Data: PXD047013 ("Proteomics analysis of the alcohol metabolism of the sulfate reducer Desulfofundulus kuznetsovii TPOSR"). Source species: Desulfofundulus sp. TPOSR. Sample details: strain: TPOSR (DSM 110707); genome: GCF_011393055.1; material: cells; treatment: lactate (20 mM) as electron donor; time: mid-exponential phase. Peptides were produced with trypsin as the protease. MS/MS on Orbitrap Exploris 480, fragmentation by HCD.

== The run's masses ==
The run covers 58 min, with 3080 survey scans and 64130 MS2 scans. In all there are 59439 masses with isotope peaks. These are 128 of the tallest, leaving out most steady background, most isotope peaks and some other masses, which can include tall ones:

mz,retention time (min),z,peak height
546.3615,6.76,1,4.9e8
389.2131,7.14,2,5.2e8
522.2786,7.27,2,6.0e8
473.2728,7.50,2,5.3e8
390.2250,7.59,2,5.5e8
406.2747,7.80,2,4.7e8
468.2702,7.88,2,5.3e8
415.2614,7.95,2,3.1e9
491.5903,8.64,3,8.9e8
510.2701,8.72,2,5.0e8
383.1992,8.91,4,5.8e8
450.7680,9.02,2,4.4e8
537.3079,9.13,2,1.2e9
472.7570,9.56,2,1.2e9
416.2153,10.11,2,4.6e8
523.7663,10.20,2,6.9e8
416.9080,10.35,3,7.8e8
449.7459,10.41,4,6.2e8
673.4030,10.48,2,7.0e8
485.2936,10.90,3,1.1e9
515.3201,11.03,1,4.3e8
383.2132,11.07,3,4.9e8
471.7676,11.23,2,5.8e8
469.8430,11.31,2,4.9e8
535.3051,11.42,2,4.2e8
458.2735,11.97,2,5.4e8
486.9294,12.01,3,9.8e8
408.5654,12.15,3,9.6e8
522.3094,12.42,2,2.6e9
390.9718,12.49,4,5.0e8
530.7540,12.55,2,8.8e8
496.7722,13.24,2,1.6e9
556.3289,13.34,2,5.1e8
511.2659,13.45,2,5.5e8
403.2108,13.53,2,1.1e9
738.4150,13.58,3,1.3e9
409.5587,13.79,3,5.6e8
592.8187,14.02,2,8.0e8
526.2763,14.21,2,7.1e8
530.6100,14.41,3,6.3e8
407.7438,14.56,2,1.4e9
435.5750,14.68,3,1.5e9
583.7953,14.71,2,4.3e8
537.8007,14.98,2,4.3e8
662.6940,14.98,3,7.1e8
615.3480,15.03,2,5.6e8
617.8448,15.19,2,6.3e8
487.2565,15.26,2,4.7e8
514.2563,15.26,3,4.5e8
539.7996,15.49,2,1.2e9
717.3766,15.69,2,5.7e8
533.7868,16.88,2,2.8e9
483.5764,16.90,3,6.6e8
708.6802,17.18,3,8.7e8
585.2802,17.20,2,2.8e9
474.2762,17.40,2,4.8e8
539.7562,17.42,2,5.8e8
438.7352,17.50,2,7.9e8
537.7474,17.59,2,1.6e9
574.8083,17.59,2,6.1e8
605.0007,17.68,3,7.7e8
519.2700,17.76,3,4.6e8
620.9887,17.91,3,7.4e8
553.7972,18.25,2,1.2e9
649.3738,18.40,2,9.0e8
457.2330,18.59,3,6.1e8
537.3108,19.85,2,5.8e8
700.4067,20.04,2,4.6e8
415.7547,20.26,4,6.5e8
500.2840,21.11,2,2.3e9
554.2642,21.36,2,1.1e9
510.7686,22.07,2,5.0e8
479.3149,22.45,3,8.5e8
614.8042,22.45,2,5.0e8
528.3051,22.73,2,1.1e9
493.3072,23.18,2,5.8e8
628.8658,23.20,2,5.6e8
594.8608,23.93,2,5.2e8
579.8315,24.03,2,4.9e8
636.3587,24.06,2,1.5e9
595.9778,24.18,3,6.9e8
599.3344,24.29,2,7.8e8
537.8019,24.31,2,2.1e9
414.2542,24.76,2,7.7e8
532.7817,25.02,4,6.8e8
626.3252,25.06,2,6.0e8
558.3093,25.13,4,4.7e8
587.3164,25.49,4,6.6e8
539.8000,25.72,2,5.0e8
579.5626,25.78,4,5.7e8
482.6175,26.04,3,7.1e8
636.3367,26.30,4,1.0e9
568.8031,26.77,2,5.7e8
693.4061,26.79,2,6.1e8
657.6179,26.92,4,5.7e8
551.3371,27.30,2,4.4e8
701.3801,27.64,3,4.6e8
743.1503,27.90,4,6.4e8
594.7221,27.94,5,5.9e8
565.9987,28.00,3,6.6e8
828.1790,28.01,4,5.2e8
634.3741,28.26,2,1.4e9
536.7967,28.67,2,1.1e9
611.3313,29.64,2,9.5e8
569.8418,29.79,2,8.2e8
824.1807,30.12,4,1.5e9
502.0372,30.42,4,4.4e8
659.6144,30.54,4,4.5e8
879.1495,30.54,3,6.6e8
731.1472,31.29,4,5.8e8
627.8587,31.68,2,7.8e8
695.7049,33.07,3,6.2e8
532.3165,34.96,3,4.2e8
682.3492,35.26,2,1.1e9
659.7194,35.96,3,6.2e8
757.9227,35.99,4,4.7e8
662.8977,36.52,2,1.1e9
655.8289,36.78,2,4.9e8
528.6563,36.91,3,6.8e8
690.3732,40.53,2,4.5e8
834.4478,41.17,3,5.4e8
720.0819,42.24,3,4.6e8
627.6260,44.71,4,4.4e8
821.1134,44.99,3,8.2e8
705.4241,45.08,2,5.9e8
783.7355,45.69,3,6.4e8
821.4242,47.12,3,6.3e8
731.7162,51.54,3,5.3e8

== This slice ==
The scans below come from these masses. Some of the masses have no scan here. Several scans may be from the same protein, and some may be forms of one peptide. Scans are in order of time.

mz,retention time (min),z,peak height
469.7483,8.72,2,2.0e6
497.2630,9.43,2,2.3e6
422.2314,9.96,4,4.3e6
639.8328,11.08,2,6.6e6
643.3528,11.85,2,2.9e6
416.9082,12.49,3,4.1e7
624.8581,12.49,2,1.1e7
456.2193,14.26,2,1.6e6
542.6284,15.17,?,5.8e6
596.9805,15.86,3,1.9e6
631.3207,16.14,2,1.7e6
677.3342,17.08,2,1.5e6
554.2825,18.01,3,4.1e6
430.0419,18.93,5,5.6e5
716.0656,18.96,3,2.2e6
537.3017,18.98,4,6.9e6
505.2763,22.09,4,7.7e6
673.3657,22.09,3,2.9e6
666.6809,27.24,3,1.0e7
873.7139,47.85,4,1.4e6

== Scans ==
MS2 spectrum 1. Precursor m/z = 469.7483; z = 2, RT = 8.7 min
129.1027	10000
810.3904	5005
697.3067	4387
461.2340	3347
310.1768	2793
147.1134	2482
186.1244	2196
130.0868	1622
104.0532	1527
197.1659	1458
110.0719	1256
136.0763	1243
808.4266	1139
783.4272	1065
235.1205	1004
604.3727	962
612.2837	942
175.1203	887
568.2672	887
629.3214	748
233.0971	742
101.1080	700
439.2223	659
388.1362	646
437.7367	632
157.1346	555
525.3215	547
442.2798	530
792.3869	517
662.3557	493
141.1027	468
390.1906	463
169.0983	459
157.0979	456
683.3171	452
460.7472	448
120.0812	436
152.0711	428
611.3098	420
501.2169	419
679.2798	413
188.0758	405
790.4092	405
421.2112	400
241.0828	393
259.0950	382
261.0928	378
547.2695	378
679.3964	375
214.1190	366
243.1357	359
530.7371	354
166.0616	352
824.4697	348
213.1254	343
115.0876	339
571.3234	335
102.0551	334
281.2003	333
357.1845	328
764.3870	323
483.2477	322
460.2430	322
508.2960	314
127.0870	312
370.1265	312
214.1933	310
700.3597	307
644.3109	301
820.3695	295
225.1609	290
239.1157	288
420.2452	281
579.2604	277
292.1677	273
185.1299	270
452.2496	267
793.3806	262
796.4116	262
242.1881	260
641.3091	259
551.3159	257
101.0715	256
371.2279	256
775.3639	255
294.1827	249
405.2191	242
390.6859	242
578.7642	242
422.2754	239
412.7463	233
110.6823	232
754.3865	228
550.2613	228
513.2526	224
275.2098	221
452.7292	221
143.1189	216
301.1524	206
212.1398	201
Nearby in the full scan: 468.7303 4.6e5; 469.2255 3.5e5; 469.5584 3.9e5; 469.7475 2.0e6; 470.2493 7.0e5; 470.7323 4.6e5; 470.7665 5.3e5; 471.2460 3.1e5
Proposed peptide: KLEEEYK
Certainty: moderate, 70%
Could also be: KIEEEYK (very low, 25%)
I/L variants: identical fragment masses.
Explained peaks (best match):
129.10 y1-H2O
810.39 y6
697.31 y5
461.23 prec-NH3^2
310.18 y2
147.11 y1
130.09 y1-NH3
136.08 Y immonium
612.28 b5-NH3
568.27 y4
629.32 b5
101.11 a1
439.22 y3
388.14 int EEE
792.39 b6
460.75 prec-H2O^2
611.31 b5-H2O
421.21 y3-H2O
102.06 E immonium
764.39 a6
483.25 b4-NH3
370.13 int EEE-H2O
214.19 a2
225.16 b2-NH3
292.17 y2-H2O
793.38 y6-NH3
242.19 b2
371.23 b3
775.36 b6-NH3
550.26 y4-H2O

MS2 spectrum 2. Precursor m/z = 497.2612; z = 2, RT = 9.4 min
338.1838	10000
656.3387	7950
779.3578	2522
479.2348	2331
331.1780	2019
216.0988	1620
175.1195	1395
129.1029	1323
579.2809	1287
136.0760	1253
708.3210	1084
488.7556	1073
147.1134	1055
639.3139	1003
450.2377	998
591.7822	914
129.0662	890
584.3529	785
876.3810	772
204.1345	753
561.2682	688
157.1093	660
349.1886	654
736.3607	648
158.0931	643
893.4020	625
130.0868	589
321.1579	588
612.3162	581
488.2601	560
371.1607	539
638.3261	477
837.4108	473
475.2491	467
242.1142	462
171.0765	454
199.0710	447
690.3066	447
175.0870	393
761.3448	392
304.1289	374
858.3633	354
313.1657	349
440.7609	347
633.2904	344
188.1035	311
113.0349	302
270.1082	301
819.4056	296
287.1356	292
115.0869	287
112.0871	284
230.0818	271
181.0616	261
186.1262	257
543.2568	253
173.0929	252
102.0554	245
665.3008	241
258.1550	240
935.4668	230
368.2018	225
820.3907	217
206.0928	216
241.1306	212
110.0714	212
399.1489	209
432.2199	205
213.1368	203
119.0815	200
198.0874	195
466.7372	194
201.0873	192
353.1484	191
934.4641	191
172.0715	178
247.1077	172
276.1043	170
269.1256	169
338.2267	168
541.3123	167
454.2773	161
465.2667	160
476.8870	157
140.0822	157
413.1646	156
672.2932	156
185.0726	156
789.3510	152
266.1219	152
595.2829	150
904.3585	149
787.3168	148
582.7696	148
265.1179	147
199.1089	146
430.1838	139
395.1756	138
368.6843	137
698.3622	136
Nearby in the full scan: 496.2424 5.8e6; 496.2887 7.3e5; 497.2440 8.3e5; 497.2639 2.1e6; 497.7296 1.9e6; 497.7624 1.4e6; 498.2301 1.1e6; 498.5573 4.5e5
Proposed peptide: RTPVSDYR
Certainty: very high, 99%
Explained peaks:
338.18 y2
656.34 b6
175.12 y1
136.08 Y immonium
488.76 prec-NH3^2
639.31 y5
157.11 y1-H2O
736.36 y6
158.09 y1-NH3
321.16 y2-NH3
488.26 prec-H2O^2
638.33 b6-H2O
837.41 y7
819.41 b7
112.09 R-NH3 immonium
258.16 b2
820.39 y7-NH3
241.13 b2-NH3
541.31 b5
454.28 b4
199.11 int TP
368.68 y6^2

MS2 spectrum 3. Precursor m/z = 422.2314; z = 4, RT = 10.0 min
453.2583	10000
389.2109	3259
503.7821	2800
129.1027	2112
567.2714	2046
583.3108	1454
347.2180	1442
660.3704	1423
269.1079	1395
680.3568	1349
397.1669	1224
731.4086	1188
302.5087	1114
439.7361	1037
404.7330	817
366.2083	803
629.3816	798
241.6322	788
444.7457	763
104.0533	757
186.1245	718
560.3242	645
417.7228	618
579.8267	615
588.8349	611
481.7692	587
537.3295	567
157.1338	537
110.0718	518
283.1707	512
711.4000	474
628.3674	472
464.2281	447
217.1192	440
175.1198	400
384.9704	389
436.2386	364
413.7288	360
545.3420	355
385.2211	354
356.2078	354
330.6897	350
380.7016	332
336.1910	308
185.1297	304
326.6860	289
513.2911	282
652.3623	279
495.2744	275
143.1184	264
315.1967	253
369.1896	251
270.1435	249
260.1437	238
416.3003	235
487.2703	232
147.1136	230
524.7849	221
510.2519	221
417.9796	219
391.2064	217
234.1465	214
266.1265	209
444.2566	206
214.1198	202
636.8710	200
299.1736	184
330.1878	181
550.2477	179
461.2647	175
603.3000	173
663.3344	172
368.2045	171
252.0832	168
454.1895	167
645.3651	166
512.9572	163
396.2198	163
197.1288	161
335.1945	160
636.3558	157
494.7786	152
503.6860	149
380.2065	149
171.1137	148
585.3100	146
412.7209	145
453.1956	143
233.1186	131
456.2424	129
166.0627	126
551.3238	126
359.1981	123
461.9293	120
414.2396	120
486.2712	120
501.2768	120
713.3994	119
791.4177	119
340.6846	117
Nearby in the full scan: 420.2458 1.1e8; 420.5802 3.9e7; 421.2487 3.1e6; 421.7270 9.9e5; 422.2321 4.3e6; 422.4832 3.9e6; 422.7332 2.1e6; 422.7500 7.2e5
Proposed peptide: MHQLGLTPDRPHRK
Certainty: very high, 99%
Explained peaks:
453.26 y7^2
503.78 y8^2
129.10 y1-H2O
567.27 b5
347.22 y5^2
269.11 b2
680.36 b6
397.17 b3
302.51 y7^3
439.74 b8^2
404.73 y6^2
444.75 y7-NH3^2
104.05 M immonium
560.32 y9^2
579.83 y10-H2O^2
588.83 y10^2
537.33 y4
110.07 H immonium
336.19 y8^3
652.36 a6
495.27 y8-NH3^2
143.12 int LG-CO
369.19 int PDR
147.11 y1
510.25 b4
417.98 prec-NH3^4
391.21 b7^2
266.13 int HQ
444.26 y7-H2O^2
636.87 y11-NH3^2
299.17 int QLG
550.25 b5-NH3
603.30 int PDRPH
663.33 b6-NH3
396.22 y6-NH3^2
494.78 y8-H2O^2
171.11 int LG
551.32 y9-H2O^2
340.68 b6^2

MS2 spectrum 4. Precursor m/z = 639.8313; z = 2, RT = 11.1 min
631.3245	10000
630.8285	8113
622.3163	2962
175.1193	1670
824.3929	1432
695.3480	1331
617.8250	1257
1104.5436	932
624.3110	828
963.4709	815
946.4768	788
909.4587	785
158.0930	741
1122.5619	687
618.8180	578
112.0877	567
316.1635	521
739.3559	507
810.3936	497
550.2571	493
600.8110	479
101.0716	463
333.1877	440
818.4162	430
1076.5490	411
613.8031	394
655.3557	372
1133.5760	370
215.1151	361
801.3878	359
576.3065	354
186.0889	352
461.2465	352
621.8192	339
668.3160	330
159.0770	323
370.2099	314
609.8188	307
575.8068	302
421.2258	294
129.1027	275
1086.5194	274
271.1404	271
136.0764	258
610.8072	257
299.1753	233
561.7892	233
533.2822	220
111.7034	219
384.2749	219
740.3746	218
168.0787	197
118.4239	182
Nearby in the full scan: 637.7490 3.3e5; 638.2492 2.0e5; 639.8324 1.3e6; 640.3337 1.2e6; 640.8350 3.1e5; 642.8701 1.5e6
Proposed peptide: QGIREAYQTGR
Certainty: very high, 99%
Explained peaks:
631.32 prec-NH3^2
630.83 prec-H2O^2
175.12 y1
824.39 y7
695.35 y6
1104.54 b10
624.31 y5
963.47 y8-NH3
946.48 b8
158.09 a2
112.09 R-NH3 immonium
316.16 y3-NH3
101.07 a1
333.19 y3
818.42 b7
1076.55 y9-NH3
655.36 b6
1133.58 y10-NH3
215.12 y2-NH3
801.39 b7-NH3
576.31 y10^2+i
186.09 b2
461.25 y4
159.08 int TG
575.81 y10^2
136.08 Y immonium
299.18 b3
168.08 b2-H2O

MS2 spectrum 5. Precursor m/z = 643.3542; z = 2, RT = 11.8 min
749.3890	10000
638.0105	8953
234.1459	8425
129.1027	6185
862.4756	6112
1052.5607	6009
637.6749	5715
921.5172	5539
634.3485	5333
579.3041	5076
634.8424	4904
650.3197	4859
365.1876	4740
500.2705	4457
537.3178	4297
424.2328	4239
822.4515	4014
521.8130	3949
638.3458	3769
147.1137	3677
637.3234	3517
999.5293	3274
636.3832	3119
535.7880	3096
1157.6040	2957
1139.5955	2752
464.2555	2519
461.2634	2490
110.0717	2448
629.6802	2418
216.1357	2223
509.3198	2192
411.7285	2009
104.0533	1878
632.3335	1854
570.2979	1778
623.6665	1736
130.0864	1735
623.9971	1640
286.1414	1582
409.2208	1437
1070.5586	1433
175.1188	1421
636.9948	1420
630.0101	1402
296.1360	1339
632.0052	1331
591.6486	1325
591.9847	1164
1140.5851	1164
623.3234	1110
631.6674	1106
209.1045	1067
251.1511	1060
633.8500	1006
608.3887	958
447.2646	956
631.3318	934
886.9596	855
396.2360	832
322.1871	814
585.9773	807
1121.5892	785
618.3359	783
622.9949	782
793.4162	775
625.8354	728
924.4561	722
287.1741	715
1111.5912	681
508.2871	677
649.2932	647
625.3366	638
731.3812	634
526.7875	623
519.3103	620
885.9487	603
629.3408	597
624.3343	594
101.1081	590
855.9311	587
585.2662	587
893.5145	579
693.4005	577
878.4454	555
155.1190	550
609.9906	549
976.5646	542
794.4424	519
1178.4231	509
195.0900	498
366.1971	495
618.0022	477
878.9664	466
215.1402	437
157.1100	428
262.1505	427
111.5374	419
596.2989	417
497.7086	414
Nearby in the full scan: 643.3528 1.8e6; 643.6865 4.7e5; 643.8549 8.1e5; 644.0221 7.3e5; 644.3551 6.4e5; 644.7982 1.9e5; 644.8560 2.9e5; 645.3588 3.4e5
Proposed peptide: KSAHIVGEVMSK
Certainty: very high, 99%
Explained peaks:
749.39 y7
234.15 y2
129.10 y1-H2O
862.48 y8
1052.56 b10
921.52 b9
634.35 prec-H2O^2
579.30 y11^2
634.84 prec-NH3^2
650.32 y6
365.19 y3
500.27 y9^2
537.32 b5
424.23 b4
822.45 b8
147.11 y1
999.53 y9
636.38 b6
535.79 y10^2
1157.60 y11
1139.60 b11
464.26 y4
461.26 b9^2
110.07 H immonium
216.14 b2
509.32 a5
411.73 b8^2
104.05 M immonium
570.30 b11^2
130.09 y1-NH3
286.14 int VGE
409.22 int SAHI
296.14 int SAH
1140.59 y11-NH3
209.10 int AH
251.15 int HI
608.39 a6
396.24 a4
322.19 int AHI
1121.59 b11-H2O
287.17 b3
1111.59 a11
731.38 y7-H2O
526.79 b10^2
519.31 b5-H2O
101.11 a1
693.40 b7
366.20 y7-H2O^2

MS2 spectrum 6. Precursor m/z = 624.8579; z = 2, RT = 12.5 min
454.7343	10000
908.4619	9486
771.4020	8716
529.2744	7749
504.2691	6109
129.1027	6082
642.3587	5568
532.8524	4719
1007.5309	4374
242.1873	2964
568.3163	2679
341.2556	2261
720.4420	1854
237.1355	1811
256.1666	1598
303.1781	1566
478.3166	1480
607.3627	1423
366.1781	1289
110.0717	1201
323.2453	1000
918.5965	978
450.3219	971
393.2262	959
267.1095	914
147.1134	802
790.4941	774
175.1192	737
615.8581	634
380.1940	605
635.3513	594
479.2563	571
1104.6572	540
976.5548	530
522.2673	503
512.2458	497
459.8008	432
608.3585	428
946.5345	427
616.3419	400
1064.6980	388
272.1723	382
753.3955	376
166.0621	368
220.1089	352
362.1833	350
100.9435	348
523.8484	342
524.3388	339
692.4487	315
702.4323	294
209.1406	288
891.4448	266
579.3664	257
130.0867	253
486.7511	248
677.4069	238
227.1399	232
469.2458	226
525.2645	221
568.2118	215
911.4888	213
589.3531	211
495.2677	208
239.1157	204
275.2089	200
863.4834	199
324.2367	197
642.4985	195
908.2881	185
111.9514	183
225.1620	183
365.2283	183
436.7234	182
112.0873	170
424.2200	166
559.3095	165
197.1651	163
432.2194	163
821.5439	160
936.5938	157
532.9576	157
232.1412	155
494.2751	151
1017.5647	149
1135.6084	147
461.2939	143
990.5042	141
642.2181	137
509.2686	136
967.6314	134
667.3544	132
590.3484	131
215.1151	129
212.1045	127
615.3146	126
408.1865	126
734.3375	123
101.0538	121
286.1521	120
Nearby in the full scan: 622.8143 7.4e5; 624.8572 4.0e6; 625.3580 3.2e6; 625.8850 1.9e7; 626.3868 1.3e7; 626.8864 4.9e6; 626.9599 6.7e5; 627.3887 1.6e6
Proposed peptide: LKVHEIPEAGR
Certainty: very high, 99%
Explained peaks:
454.73 y8^2
908.46 y8
771.40 y7
529.27 y5
504.27 y9^2
642.36 y6
1007.53 y9
242.19 b2
568.32 y10^2
341.26 b3
720.44 b6
237.14 int VH
303.18 y3
478.32 b4
607.36 b5
366.18 int VHE
110.07 H immonium
323.25 b3-H2O
450.32 a4
267.11 int HE
175.12 y1
615.86 prec-H2O^2
380.19 int HEI
512.25 y5-NH3
946.53 b8
616.34 prec-NH3^2
753.40 y7-H2O
362.18 int HEI-H2O
692.45 a6
702.43 b6-H2O
209.14 int VH-CO
579.37 a5
589.35 b5-H2O
495.27 y9-H2O^2
239.12 int HE-CO
225.16 b2-NH3
365.23 int KVH
112.09 R-NH3 immonium
559.31 y10-H2O^2
432.22 y4
232.14 y2
494.28 int KVHE
990.50 y9-NH3
215.12 y2-NH3
286.15 y3-NH3

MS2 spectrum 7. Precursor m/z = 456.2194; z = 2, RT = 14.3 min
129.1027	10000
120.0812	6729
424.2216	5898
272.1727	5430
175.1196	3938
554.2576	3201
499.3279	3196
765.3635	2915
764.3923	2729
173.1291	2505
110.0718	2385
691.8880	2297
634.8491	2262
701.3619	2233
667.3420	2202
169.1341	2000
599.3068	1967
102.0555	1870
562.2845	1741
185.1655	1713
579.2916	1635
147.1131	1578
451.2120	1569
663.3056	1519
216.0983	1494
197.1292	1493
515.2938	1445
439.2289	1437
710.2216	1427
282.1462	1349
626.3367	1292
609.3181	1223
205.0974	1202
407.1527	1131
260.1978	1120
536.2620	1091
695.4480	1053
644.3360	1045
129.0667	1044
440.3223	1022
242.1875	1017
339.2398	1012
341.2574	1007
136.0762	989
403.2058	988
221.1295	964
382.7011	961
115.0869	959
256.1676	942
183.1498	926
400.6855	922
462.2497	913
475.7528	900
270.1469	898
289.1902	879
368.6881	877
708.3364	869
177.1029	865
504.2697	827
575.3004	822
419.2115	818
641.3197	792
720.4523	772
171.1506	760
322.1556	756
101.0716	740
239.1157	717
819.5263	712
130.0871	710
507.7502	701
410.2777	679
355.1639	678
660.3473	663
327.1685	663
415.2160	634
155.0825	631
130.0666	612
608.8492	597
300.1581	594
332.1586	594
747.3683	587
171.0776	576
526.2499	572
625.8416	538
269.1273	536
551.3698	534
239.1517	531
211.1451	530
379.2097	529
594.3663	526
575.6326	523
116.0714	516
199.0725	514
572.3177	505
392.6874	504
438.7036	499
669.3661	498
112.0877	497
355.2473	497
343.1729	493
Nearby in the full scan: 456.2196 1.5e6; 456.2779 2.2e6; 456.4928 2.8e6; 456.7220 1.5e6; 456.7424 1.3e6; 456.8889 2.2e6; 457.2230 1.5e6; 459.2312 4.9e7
Proposed peptide: M(+15.99)PLDTYR
Certainty: high, 90%
Explained peaks:
424.22 prec-CH4SO^2
175.12 y1
554.26 y4
764.39 y6
667.34 y5
439.23 y3
136.08 Y immonium
382.70 y6^2
747.37 y6-NH3
112.09 R-NH3 immonium

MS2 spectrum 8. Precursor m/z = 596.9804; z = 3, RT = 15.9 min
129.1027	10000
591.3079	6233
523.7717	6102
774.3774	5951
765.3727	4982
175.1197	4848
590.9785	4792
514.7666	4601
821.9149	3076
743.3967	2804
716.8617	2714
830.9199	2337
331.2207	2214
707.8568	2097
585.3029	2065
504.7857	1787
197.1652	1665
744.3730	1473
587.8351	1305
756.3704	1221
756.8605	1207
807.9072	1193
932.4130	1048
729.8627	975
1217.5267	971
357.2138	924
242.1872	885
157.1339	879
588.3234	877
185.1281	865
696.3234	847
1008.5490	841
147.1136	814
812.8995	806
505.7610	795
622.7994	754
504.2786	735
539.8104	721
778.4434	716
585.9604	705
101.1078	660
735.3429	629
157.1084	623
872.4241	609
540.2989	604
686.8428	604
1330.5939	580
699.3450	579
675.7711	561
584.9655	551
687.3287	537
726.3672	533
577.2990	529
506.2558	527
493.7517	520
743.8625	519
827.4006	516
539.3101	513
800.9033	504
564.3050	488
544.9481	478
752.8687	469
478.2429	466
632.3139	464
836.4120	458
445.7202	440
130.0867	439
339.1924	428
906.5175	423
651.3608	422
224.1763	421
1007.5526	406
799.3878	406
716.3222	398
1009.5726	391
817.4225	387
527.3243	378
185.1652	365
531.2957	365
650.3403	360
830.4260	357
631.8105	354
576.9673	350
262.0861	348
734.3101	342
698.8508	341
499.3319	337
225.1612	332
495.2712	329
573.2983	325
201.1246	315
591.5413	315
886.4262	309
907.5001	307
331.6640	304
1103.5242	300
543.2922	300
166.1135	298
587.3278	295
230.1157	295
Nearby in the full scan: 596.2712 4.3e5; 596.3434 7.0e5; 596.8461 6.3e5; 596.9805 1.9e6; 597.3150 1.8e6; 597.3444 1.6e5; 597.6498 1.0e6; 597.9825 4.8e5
Proposed peptide: KIDGITDLRDESDRR
Certainty: very high, 99%
Explained peaks:
591.31 prec-NH3^3
523.77 y8^2
774.38 y13^2
765.37 y13-H2O^2
175.12 y1
590.98 prec-H2O^3
514.77 y8-H2O^2
821.91 y14-H2O^2
743.40 b7
716.86 y12^2
830.92 y14^2
331.22 y2
707.86 y12-H2O^2
807.91 b14^2
729.86 b13^2
357.21 b3
242.19 b2
622.80 y10-H2O^2
101.11 a1
157.11 y1-H2O
726.37 b7-NH3
564.31 b10^2
478.24 y12^3
632.31 y10^2+i
224.18 b2-H2O
527.32 b5
631.81 y10^2
225.16 b2-NH3
331.66 y5^2
166.11 y2^2

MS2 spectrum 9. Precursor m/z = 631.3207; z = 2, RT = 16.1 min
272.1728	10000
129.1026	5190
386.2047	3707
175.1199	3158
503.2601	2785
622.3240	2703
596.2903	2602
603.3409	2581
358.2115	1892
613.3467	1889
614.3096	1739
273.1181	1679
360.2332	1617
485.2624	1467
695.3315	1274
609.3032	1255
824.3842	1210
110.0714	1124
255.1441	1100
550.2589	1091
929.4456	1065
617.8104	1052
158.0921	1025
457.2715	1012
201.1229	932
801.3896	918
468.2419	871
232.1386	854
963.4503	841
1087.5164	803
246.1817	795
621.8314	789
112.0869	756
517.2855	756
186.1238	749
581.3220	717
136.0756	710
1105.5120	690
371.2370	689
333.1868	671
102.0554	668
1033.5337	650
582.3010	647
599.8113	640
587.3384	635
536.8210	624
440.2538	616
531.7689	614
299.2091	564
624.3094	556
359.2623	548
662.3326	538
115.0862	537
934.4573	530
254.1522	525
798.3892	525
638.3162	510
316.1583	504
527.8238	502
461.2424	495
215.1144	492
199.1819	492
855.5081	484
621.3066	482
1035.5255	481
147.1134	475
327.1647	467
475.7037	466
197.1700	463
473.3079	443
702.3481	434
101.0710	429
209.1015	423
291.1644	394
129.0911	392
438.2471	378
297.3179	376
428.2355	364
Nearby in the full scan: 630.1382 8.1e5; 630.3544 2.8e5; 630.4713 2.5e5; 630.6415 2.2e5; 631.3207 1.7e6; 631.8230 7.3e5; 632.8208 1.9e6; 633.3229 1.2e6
Compared with scan 4, the neutral mass is about 17.02 Da lighter. Recurring here: that scan's y1, y3, y4, y5 and y7. Moved by the same mass: scan 4's b7 to 801.39, b8 to 929.45, b10 to 1087.52.
Proposed peptide: (-17.03)-QGIREAYQTGR
Certainty: very high, 99%
Explained peaks:
175.12 y1
622.32 prec-H2O^2
824.38 y7
550.26 b5-NH3
929.45 b8
158.09 y1-NH3
801.39 b7
232.14 y2
963.45 y8-NH3
1087.52 b10
112.09 R-NH3 immonium
136.08 Y immonium
333.19 y3
102.06 E immonium
624.31 y5
254.15 a3
638.32 b6
316.16 y3-NH3
461.24 y4
215.11 y2-NH3
621.31 b6-NH3
101.07 Q immonium
438.25 b4

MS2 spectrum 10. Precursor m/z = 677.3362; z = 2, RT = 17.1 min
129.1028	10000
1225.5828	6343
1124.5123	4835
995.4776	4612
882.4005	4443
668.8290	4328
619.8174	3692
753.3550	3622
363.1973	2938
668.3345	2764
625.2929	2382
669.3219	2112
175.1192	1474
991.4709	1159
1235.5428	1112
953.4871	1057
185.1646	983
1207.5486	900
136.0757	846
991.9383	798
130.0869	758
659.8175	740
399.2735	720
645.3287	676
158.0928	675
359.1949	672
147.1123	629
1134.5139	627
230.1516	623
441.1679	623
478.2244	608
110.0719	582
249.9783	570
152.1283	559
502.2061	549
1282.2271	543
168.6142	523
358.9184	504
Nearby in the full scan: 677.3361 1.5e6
Proposed peptide: KTELEQFDTSR
Certainty: very high, 99%
Explained peaks:
1225.58 y10
1124.51 y9
995.48 y8
882.40 y7
668.83 prec-NH3^2
753.36 y6
363.20 y3
668.33 prec-H2O^2
625.29 y5
175.12 y1
991.47 b8
1207.55 y10-H2O
158.09 y1-NH3
359.19 b3
230.15 b2
478.22 y4

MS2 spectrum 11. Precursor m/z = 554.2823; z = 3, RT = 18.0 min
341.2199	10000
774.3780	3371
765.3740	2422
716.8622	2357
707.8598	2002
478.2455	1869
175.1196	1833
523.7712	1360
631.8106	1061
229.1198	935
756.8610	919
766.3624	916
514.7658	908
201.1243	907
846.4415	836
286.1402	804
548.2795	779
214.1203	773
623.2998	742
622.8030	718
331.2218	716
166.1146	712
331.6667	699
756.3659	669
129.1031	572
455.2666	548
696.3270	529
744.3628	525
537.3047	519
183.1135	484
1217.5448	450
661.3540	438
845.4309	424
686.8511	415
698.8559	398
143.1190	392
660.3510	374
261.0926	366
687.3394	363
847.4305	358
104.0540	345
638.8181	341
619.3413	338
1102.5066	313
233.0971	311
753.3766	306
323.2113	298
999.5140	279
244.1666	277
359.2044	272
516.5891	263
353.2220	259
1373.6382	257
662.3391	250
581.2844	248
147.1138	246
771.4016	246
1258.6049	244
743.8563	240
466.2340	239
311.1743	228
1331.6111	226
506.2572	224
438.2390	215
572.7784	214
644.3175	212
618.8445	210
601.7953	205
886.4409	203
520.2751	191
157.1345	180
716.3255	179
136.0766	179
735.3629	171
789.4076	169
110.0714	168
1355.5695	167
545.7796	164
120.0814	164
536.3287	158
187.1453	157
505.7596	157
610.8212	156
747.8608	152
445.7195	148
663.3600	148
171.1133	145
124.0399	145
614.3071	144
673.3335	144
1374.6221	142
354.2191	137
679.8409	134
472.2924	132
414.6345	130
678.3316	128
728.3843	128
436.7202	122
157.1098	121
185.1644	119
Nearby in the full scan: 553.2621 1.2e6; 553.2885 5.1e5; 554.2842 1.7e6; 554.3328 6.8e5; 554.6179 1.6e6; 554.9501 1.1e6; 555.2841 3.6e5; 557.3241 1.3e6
Against scan 8, the neutral mass is about 128.09 Da lighter. Recurring here: that scan's y2, y2^2, y5^2, y8^2, y10^2, y12^2, y12^3 and y13^2. Moved by the same mass, divided by the ion's charge: that scan's b3 to 229.12 (b2 here), b14^2 to 743.86 (b13^2 here).
Proposed peptide: IDGITDLRDESDRR
Certainty: very high, 99%
Explained peaks:
774.38 y13^2
765.37 y13-H2O^2
716.86 y12^2
707.86 y12-H2O^2
478.25 y12^3
175.12 y1
523.77 y8^2
631.81 y10^2
229.12 b2
514.77 y8-H2O^2
201.12 a2
286.14 b3
548.28 prec-H2O^3
623.30 y10-NH3^2
622.80 y10-H2O^2
331.22 y2
166.11 y2^2
331.67 y5^2
143.12 int GI-CO
999.51 b9
516.59 y13^3
581.28 y9^2
743.86 b13^2
572.78 y9-NH3^2
644.32 y5-H2O
171.11 int GI
679.84 y11-NH3^2
728.38 b7
157.11 y1-H2O
Another precursor seems to contribute: MEGQGMLPSR/2 at m/z 553.26, with b2 261.09, y3 359.20, y4 472.29, y6 660.35, y8 845.43

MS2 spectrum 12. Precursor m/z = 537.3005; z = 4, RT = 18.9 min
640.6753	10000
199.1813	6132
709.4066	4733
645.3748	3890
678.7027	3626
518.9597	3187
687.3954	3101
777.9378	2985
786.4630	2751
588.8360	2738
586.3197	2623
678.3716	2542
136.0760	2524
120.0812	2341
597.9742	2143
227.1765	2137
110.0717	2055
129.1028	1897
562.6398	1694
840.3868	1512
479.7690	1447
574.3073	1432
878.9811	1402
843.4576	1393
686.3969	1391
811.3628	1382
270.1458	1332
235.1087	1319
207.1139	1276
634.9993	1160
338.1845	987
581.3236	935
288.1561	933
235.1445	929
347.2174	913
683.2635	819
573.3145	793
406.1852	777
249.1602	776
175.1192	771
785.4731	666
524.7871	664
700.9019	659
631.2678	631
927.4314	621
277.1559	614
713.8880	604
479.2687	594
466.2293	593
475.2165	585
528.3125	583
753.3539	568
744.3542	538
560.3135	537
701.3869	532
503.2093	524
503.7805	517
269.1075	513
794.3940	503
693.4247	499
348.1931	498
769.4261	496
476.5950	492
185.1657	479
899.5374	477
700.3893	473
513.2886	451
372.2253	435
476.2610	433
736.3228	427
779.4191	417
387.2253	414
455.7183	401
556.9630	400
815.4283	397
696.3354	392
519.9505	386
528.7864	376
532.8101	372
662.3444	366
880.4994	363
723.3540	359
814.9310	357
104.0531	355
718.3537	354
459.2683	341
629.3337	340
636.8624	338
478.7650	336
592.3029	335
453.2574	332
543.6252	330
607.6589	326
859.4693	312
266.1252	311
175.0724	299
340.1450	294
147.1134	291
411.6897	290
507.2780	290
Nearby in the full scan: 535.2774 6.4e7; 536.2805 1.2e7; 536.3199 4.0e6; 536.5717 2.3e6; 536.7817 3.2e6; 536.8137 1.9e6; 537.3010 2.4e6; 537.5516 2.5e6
Against scan 3, this peptide measures about 460.28 Da heavier. Recurring here: scan 3's y1, y5^2, y7^2, y8^2 and y10^2.
Proposed peptide: ILYAMHQLGLTPDRPHRK
Certainty: very high, 99%
Explained peaks:
640.68 y16^3
199.18 a2
709.41 y12^2
645.37 y11^2
678.70 y17^3+i
518.96 y13^3
777.94 y13^2
588.84 y10^2
586.32 y15^3
678.37 y17^3
136.08 Y immonium
227.18 b2
110.07 H immonium
129.10 y1-H2O
562.64 y14^3
574.31 b5-H2O
878.98 y15^2
843.46 y14^2
235.11 int YA
207.11 int YA-CO
347.22 y5^2
249.16 int LY-CO
700.90 y12-NH3^2
277.16 int LY
503.21 int YAMH
503.78 y8^2
269.11 int MH
693.42 y5
348.19 int LYA
769.43 y13-NH3^2
372.23 b3-H2O
104.05 M immonium
636.86 y11-NH3^2
453.26 y7^2
266.13 int HQ
340.15 int AMH
147.11 y1
Another precursor seems to contribute: SSIVLNNVAR/2 at m/z 536.81, with b2 175.07, y1 175.12, b3 288.16, b4 387.23, y4 459.27, y5 573.31, y6 686.40

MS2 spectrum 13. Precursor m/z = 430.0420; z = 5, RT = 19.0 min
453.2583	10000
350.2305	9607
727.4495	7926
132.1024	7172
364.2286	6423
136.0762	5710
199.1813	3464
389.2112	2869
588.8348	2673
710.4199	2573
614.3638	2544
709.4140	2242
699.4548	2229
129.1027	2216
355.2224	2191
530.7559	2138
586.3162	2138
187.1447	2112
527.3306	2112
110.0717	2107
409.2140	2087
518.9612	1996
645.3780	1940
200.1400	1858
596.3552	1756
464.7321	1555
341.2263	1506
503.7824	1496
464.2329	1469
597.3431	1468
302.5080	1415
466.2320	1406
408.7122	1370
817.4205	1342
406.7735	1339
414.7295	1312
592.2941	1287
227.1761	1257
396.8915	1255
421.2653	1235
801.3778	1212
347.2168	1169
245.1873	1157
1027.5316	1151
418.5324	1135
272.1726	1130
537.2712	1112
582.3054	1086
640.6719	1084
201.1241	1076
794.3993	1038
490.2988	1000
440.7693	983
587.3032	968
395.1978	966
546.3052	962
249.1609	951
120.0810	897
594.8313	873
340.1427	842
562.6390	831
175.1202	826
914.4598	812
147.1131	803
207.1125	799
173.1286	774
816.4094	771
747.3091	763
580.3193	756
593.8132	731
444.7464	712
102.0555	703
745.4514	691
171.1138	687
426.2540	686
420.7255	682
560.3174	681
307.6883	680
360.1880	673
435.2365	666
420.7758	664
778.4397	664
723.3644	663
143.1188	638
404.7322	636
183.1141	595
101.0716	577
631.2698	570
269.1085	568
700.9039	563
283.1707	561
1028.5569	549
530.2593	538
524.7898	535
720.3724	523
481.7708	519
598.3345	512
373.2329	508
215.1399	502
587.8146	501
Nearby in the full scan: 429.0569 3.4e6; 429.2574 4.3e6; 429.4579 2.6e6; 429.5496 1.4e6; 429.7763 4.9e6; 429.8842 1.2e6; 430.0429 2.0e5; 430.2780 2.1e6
Same neutral mass as scan 12, at another charge and at about the same time. The peaks in common include that scan's y8^2, y10^2, y11^2, y12^2, y13^3, y14^3, y15^3 and y16^3.
Proposed peptide: ILYAMHQLGLTPDRPHRK
Certainty: very high, 99%
Explained peaks:
453.26 y7^2
136.08 Y immonium
199.18 a2
588.83 y10^2
709.41 y12^2
129.10 y1-H2O
586.32 y15^3
110.07 H immonium
518.96 y13^3
645.38 y11^2
503.78 y8^2
302.51 y7^3
227.18 b2
347.22 y5^2
1027.53 b9
640.67 y16^3
340.14 int AMH
562.64 y14^3
147.11 y1
580.32 y10-NH3^2
444.75 y7-NH3^2
560.32 y9^2
404.73 y6^2
101.07 Q immonium

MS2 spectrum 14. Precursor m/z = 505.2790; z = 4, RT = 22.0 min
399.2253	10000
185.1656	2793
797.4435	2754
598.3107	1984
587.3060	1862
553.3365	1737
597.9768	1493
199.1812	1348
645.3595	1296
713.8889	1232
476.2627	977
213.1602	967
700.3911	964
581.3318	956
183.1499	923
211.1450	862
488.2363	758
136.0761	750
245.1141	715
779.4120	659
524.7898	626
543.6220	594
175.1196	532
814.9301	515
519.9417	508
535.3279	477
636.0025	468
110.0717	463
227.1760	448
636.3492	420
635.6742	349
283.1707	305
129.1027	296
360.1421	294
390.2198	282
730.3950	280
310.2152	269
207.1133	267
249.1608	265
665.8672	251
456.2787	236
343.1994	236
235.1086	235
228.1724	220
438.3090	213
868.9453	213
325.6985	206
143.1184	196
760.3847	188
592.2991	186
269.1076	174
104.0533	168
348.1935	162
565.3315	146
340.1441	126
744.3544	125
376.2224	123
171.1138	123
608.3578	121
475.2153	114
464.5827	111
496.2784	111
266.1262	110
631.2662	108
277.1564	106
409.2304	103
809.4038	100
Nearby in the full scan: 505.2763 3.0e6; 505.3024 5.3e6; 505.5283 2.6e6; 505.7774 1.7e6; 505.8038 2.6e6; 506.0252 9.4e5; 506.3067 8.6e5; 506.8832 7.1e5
Against scan 12, the neutral mass is about 128.09 Da lighter. Recurring here: scan 12's b2. Moved by the same mass, divided by the ion's charge: scan 12's y5 to 565.33 (y4 here), y5^2 to 283.17 (y4^2 here), y10^2 to 524.79 (y9^2 here), y11^2 to 581.33 (y10^2 here), y12^2 to 645.36 (y11^2 here).
Proposed peptide: ILYAMHQLGLTPDRPHR
Certainty: very high, 99%
Explained peaks:
598.31 y15^3+i
597.98 y15^3
199.18 a2
645.36 y11^2
713.89 y12^2
476.26 y12^3
581.33 y10^2
136.08 Y immonium
779.41 y13^2
524.79 y9^2
543.62 y14^3
175.12 y1
814.93 y14^2
519.94 y13^3
110.07 H immonium
227.18 b2
636.35 y11-H2O^2
635.67 y16^3
283.17 y4^2
760.38 y6-NH3
104.05 M immonium
348.19 int LYA
565.33 y4
340.14 int AMH
496.28 y8^2
409.23 y3

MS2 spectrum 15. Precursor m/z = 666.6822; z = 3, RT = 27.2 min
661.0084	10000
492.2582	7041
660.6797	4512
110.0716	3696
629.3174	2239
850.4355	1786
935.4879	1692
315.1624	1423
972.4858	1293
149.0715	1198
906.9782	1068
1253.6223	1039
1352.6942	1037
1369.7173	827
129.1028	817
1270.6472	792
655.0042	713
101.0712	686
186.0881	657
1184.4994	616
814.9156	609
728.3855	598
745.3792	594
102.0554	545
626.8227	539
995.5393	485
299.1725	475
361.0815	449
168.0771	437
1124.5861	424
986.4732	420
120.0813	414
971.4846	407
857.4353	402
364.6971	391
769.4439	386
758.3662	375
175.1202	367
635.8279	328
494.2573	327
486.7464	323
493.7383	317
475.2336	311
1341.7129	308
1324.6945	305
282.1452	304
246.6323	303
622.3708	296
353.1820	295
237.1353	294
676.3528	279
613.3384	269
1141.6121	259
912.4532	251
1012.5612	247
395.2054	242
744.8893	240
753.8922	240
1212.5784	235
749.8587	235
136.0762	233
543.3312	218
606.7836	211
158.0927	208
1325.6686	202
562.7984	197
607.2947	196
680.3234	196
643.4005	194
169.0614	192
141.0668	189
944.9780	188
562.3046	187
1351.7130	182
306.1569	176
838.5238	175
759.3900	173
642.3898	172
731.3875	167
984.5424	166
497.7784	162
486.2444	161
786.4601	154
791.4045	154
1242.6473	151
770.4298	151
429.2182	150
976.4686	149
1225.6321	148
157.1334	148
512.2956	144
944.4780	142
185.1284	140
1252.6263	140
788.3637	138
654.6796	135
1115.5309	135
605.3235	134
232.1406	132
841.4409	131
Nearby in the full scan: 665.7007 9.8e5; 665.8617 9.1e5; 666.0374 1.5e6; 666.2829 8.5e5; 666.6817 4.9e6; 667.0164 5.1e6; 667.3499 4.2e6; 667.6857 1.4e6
Proposed peptide: QGLAIRFPEEEVHPYGR
Certainty: very high, 99%
Explained peaks:
661.01 prec-NH3^3
492.26 y4
660.68 prec-H2O^3
110.07 H immonium
629.32 y5
850.44 y14^2
935.49 y16^2
315.16 y5^2
906.98 y15^2
1253.62 b11-NH3
1352.69 b12-NH3
1369.72 b12
1270.65 b11
101.07 a1
186.09 b2
814.92 y13^2
728.39 y6
745.38 b13-NH3^2
102.06 E immonium
626.82 b11-H2O^2
995.54 b9-NH3
299.17 b3
168.08 b2-H2O
1124.59 b10-NH3
986.47 y8
120.08 F immonium
857.44 y7
364.70 y6^2
769.44 b7-NH3
758.37 y12^2
175.12 y1
635.83 b11^2
493.74 y8^2
475.23 y4-NH3
1341.71 a12
282.15 b3-NH3
246.63 y4^2
622.37 b6-NH3
353.18 b4-NH3
237.14 int VH
676.35 b12-H2O^2
1141.61 b10
912.45 b16^2
1012.56 b9
395.21 y3
744.89 b13-H2O^2
753.89 b13^2
1212.58 y10
749.86 y12-NH3^2
136.08 Y immonium
606.78 y10^2
158.09 a2
562.80 b10-NH3^2
680.32 y11^2
169.06 b2-NH3
562.30 b10-H2O^2
1351.71 b12-H2O
497.78 b9-H2O^2
786.46 b7
1242.65 a11
429.22 y7^2
157.13 int LA-CO
185.13 int LA
1252.63 b11-H2O
232.14 y2

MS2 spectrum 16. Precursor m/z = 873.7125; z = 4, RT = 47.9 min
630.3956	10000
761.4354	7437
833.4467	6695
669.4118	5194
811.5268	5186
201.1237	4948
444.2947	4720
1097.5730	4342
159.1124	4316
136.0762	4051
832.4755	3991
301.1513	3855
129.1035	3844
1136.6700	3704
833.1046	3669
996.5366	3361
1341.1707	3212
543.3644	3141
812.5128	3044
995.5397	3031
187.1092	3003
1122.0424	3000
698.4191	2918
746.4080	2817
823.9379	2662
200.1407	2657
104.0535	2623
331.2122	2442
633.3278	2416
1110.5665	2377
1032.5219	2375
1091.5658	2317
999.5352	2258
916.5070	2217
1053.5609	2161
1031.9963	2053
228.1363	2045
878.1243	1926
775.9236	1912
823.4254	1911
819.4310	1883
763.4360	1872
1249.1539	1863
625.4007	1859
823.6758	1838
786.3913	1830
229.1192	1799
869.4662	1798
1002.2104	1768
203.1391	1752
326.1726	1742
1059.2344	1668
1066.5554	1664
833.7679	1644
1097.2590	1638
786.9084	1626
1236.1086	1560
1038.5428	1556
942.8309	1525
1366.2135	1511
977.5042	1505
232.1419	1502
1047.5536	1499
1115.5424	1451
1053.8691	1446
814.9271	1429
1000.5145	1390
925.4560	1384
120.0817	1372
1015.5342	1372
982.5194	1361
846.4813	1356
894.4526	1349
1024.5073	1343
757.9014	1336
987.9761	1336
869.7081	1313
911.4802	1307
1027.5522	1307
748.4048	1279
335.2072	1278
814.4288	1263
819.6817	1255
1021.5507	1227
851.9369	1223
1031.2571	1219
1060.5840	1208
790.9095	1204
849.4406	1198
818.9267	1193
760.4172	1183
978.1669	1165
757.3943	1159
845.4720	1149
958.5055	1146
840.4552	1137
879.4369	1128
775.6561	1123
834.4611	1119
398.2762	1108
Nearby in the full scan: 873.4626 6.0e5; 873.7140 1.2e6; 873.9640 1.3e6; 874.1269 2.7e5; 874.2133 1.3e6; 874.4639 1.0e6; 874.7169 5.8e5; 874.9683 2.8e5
Proposed peptide: P(+15.99)PTLGKVISININEEMKHSYLDYAMSVIVGR at M+1
Certainty: very low, 30%
Could also be: PP(+15.99)TLGKVISININEEMKHSYLDYAMSVIVGR at M+1 (very low, 30%); PPTLGKVISININEEM(+15.99)KHSYLDYAMSVIVGR at M+1 (very low, 20%); PPTLGKVISIN(+0.98)INEEM(+15.99)KHSYLDYAMSVIVGR (very low, 5%); other (very low, 15%)
Explained peaks (best match):
630.40 y6
761.44 y7
444.29 y4
136.08 Y immonium
832.48 y8
1136.67 b11
996.54 y9+i
543.36 y5
995.54 y9
104.05 M immonium
331.21 y3
1110.57 y10
232.14 y2
398.28 int LGKV

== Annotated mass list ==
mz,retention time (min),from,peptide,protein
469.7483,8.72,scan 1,KLEEEYK (I or L uncertain),gyrA
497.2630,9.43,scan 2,RTPVSDYR,gyrA
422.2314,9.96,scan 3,MHQLGLTPDRPHRK,gyrA
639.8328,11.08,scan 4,QGIREAYQTGR,gyrA
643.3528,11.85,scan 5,KSAHIVGEVMSK,gyrA
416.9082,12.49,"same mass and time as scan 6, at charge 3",LKVHEIPEAGR,gyrA
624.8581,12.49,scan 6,LKVHEIPEAGR,gyrA
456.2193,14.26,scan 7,M(+15.99)PLDTYR,gyrA
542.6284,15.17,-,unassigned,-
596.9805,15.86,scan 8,KIDGITDLRDESDRR,gyrA
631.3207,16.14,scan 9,(-17.03)-QGIREAYQTGR,gyrA
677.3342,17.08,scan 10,KTELEQFDTSR,gyrA
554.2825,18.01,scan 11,IDGITDLRDESDRR,gyrA
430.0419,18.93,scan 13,ILYAMHQLGLTPDRPHRK,gyrA
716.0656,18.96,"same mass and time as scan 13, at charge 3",ILYAMHQLGLTPDRPHRK,gyrA
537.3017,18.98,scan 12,ILYAMHQLGLTPDRPHRK,gyrA
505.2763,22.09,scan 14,ILYAMHQLGLTPDRPHR,gyrA
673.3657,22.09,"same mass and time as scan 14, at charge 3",ILYAMHQLGLTPDRPHR,gyrA
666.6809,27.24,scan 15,QGLAIRFPEEEVHPYGR,gyrA
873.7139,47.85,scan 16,P(+15.99)PTLGKVISININEEMKHSYLDYAMSVIVGR at M+1 (only a guess),"a variant or close relative of gyrA, if the peptide is right"

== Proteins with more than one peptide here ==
- Scans 1, 2, 3, 4, 5, 6, 7, 8, 9, 10, 11, 12, 13, 14 and 15: 13 peptides of DNA gyrase subunit A (gyrA, A0A1M6D0Y0, Desulfofundulus thermosubterraneus). These scans cover residues 49-77, 228-238, 285-299, 439-445, 518-524, 568-578, 623-633, 666-682 and 721-728 of its 809 residues. Scan 16 may belong here too.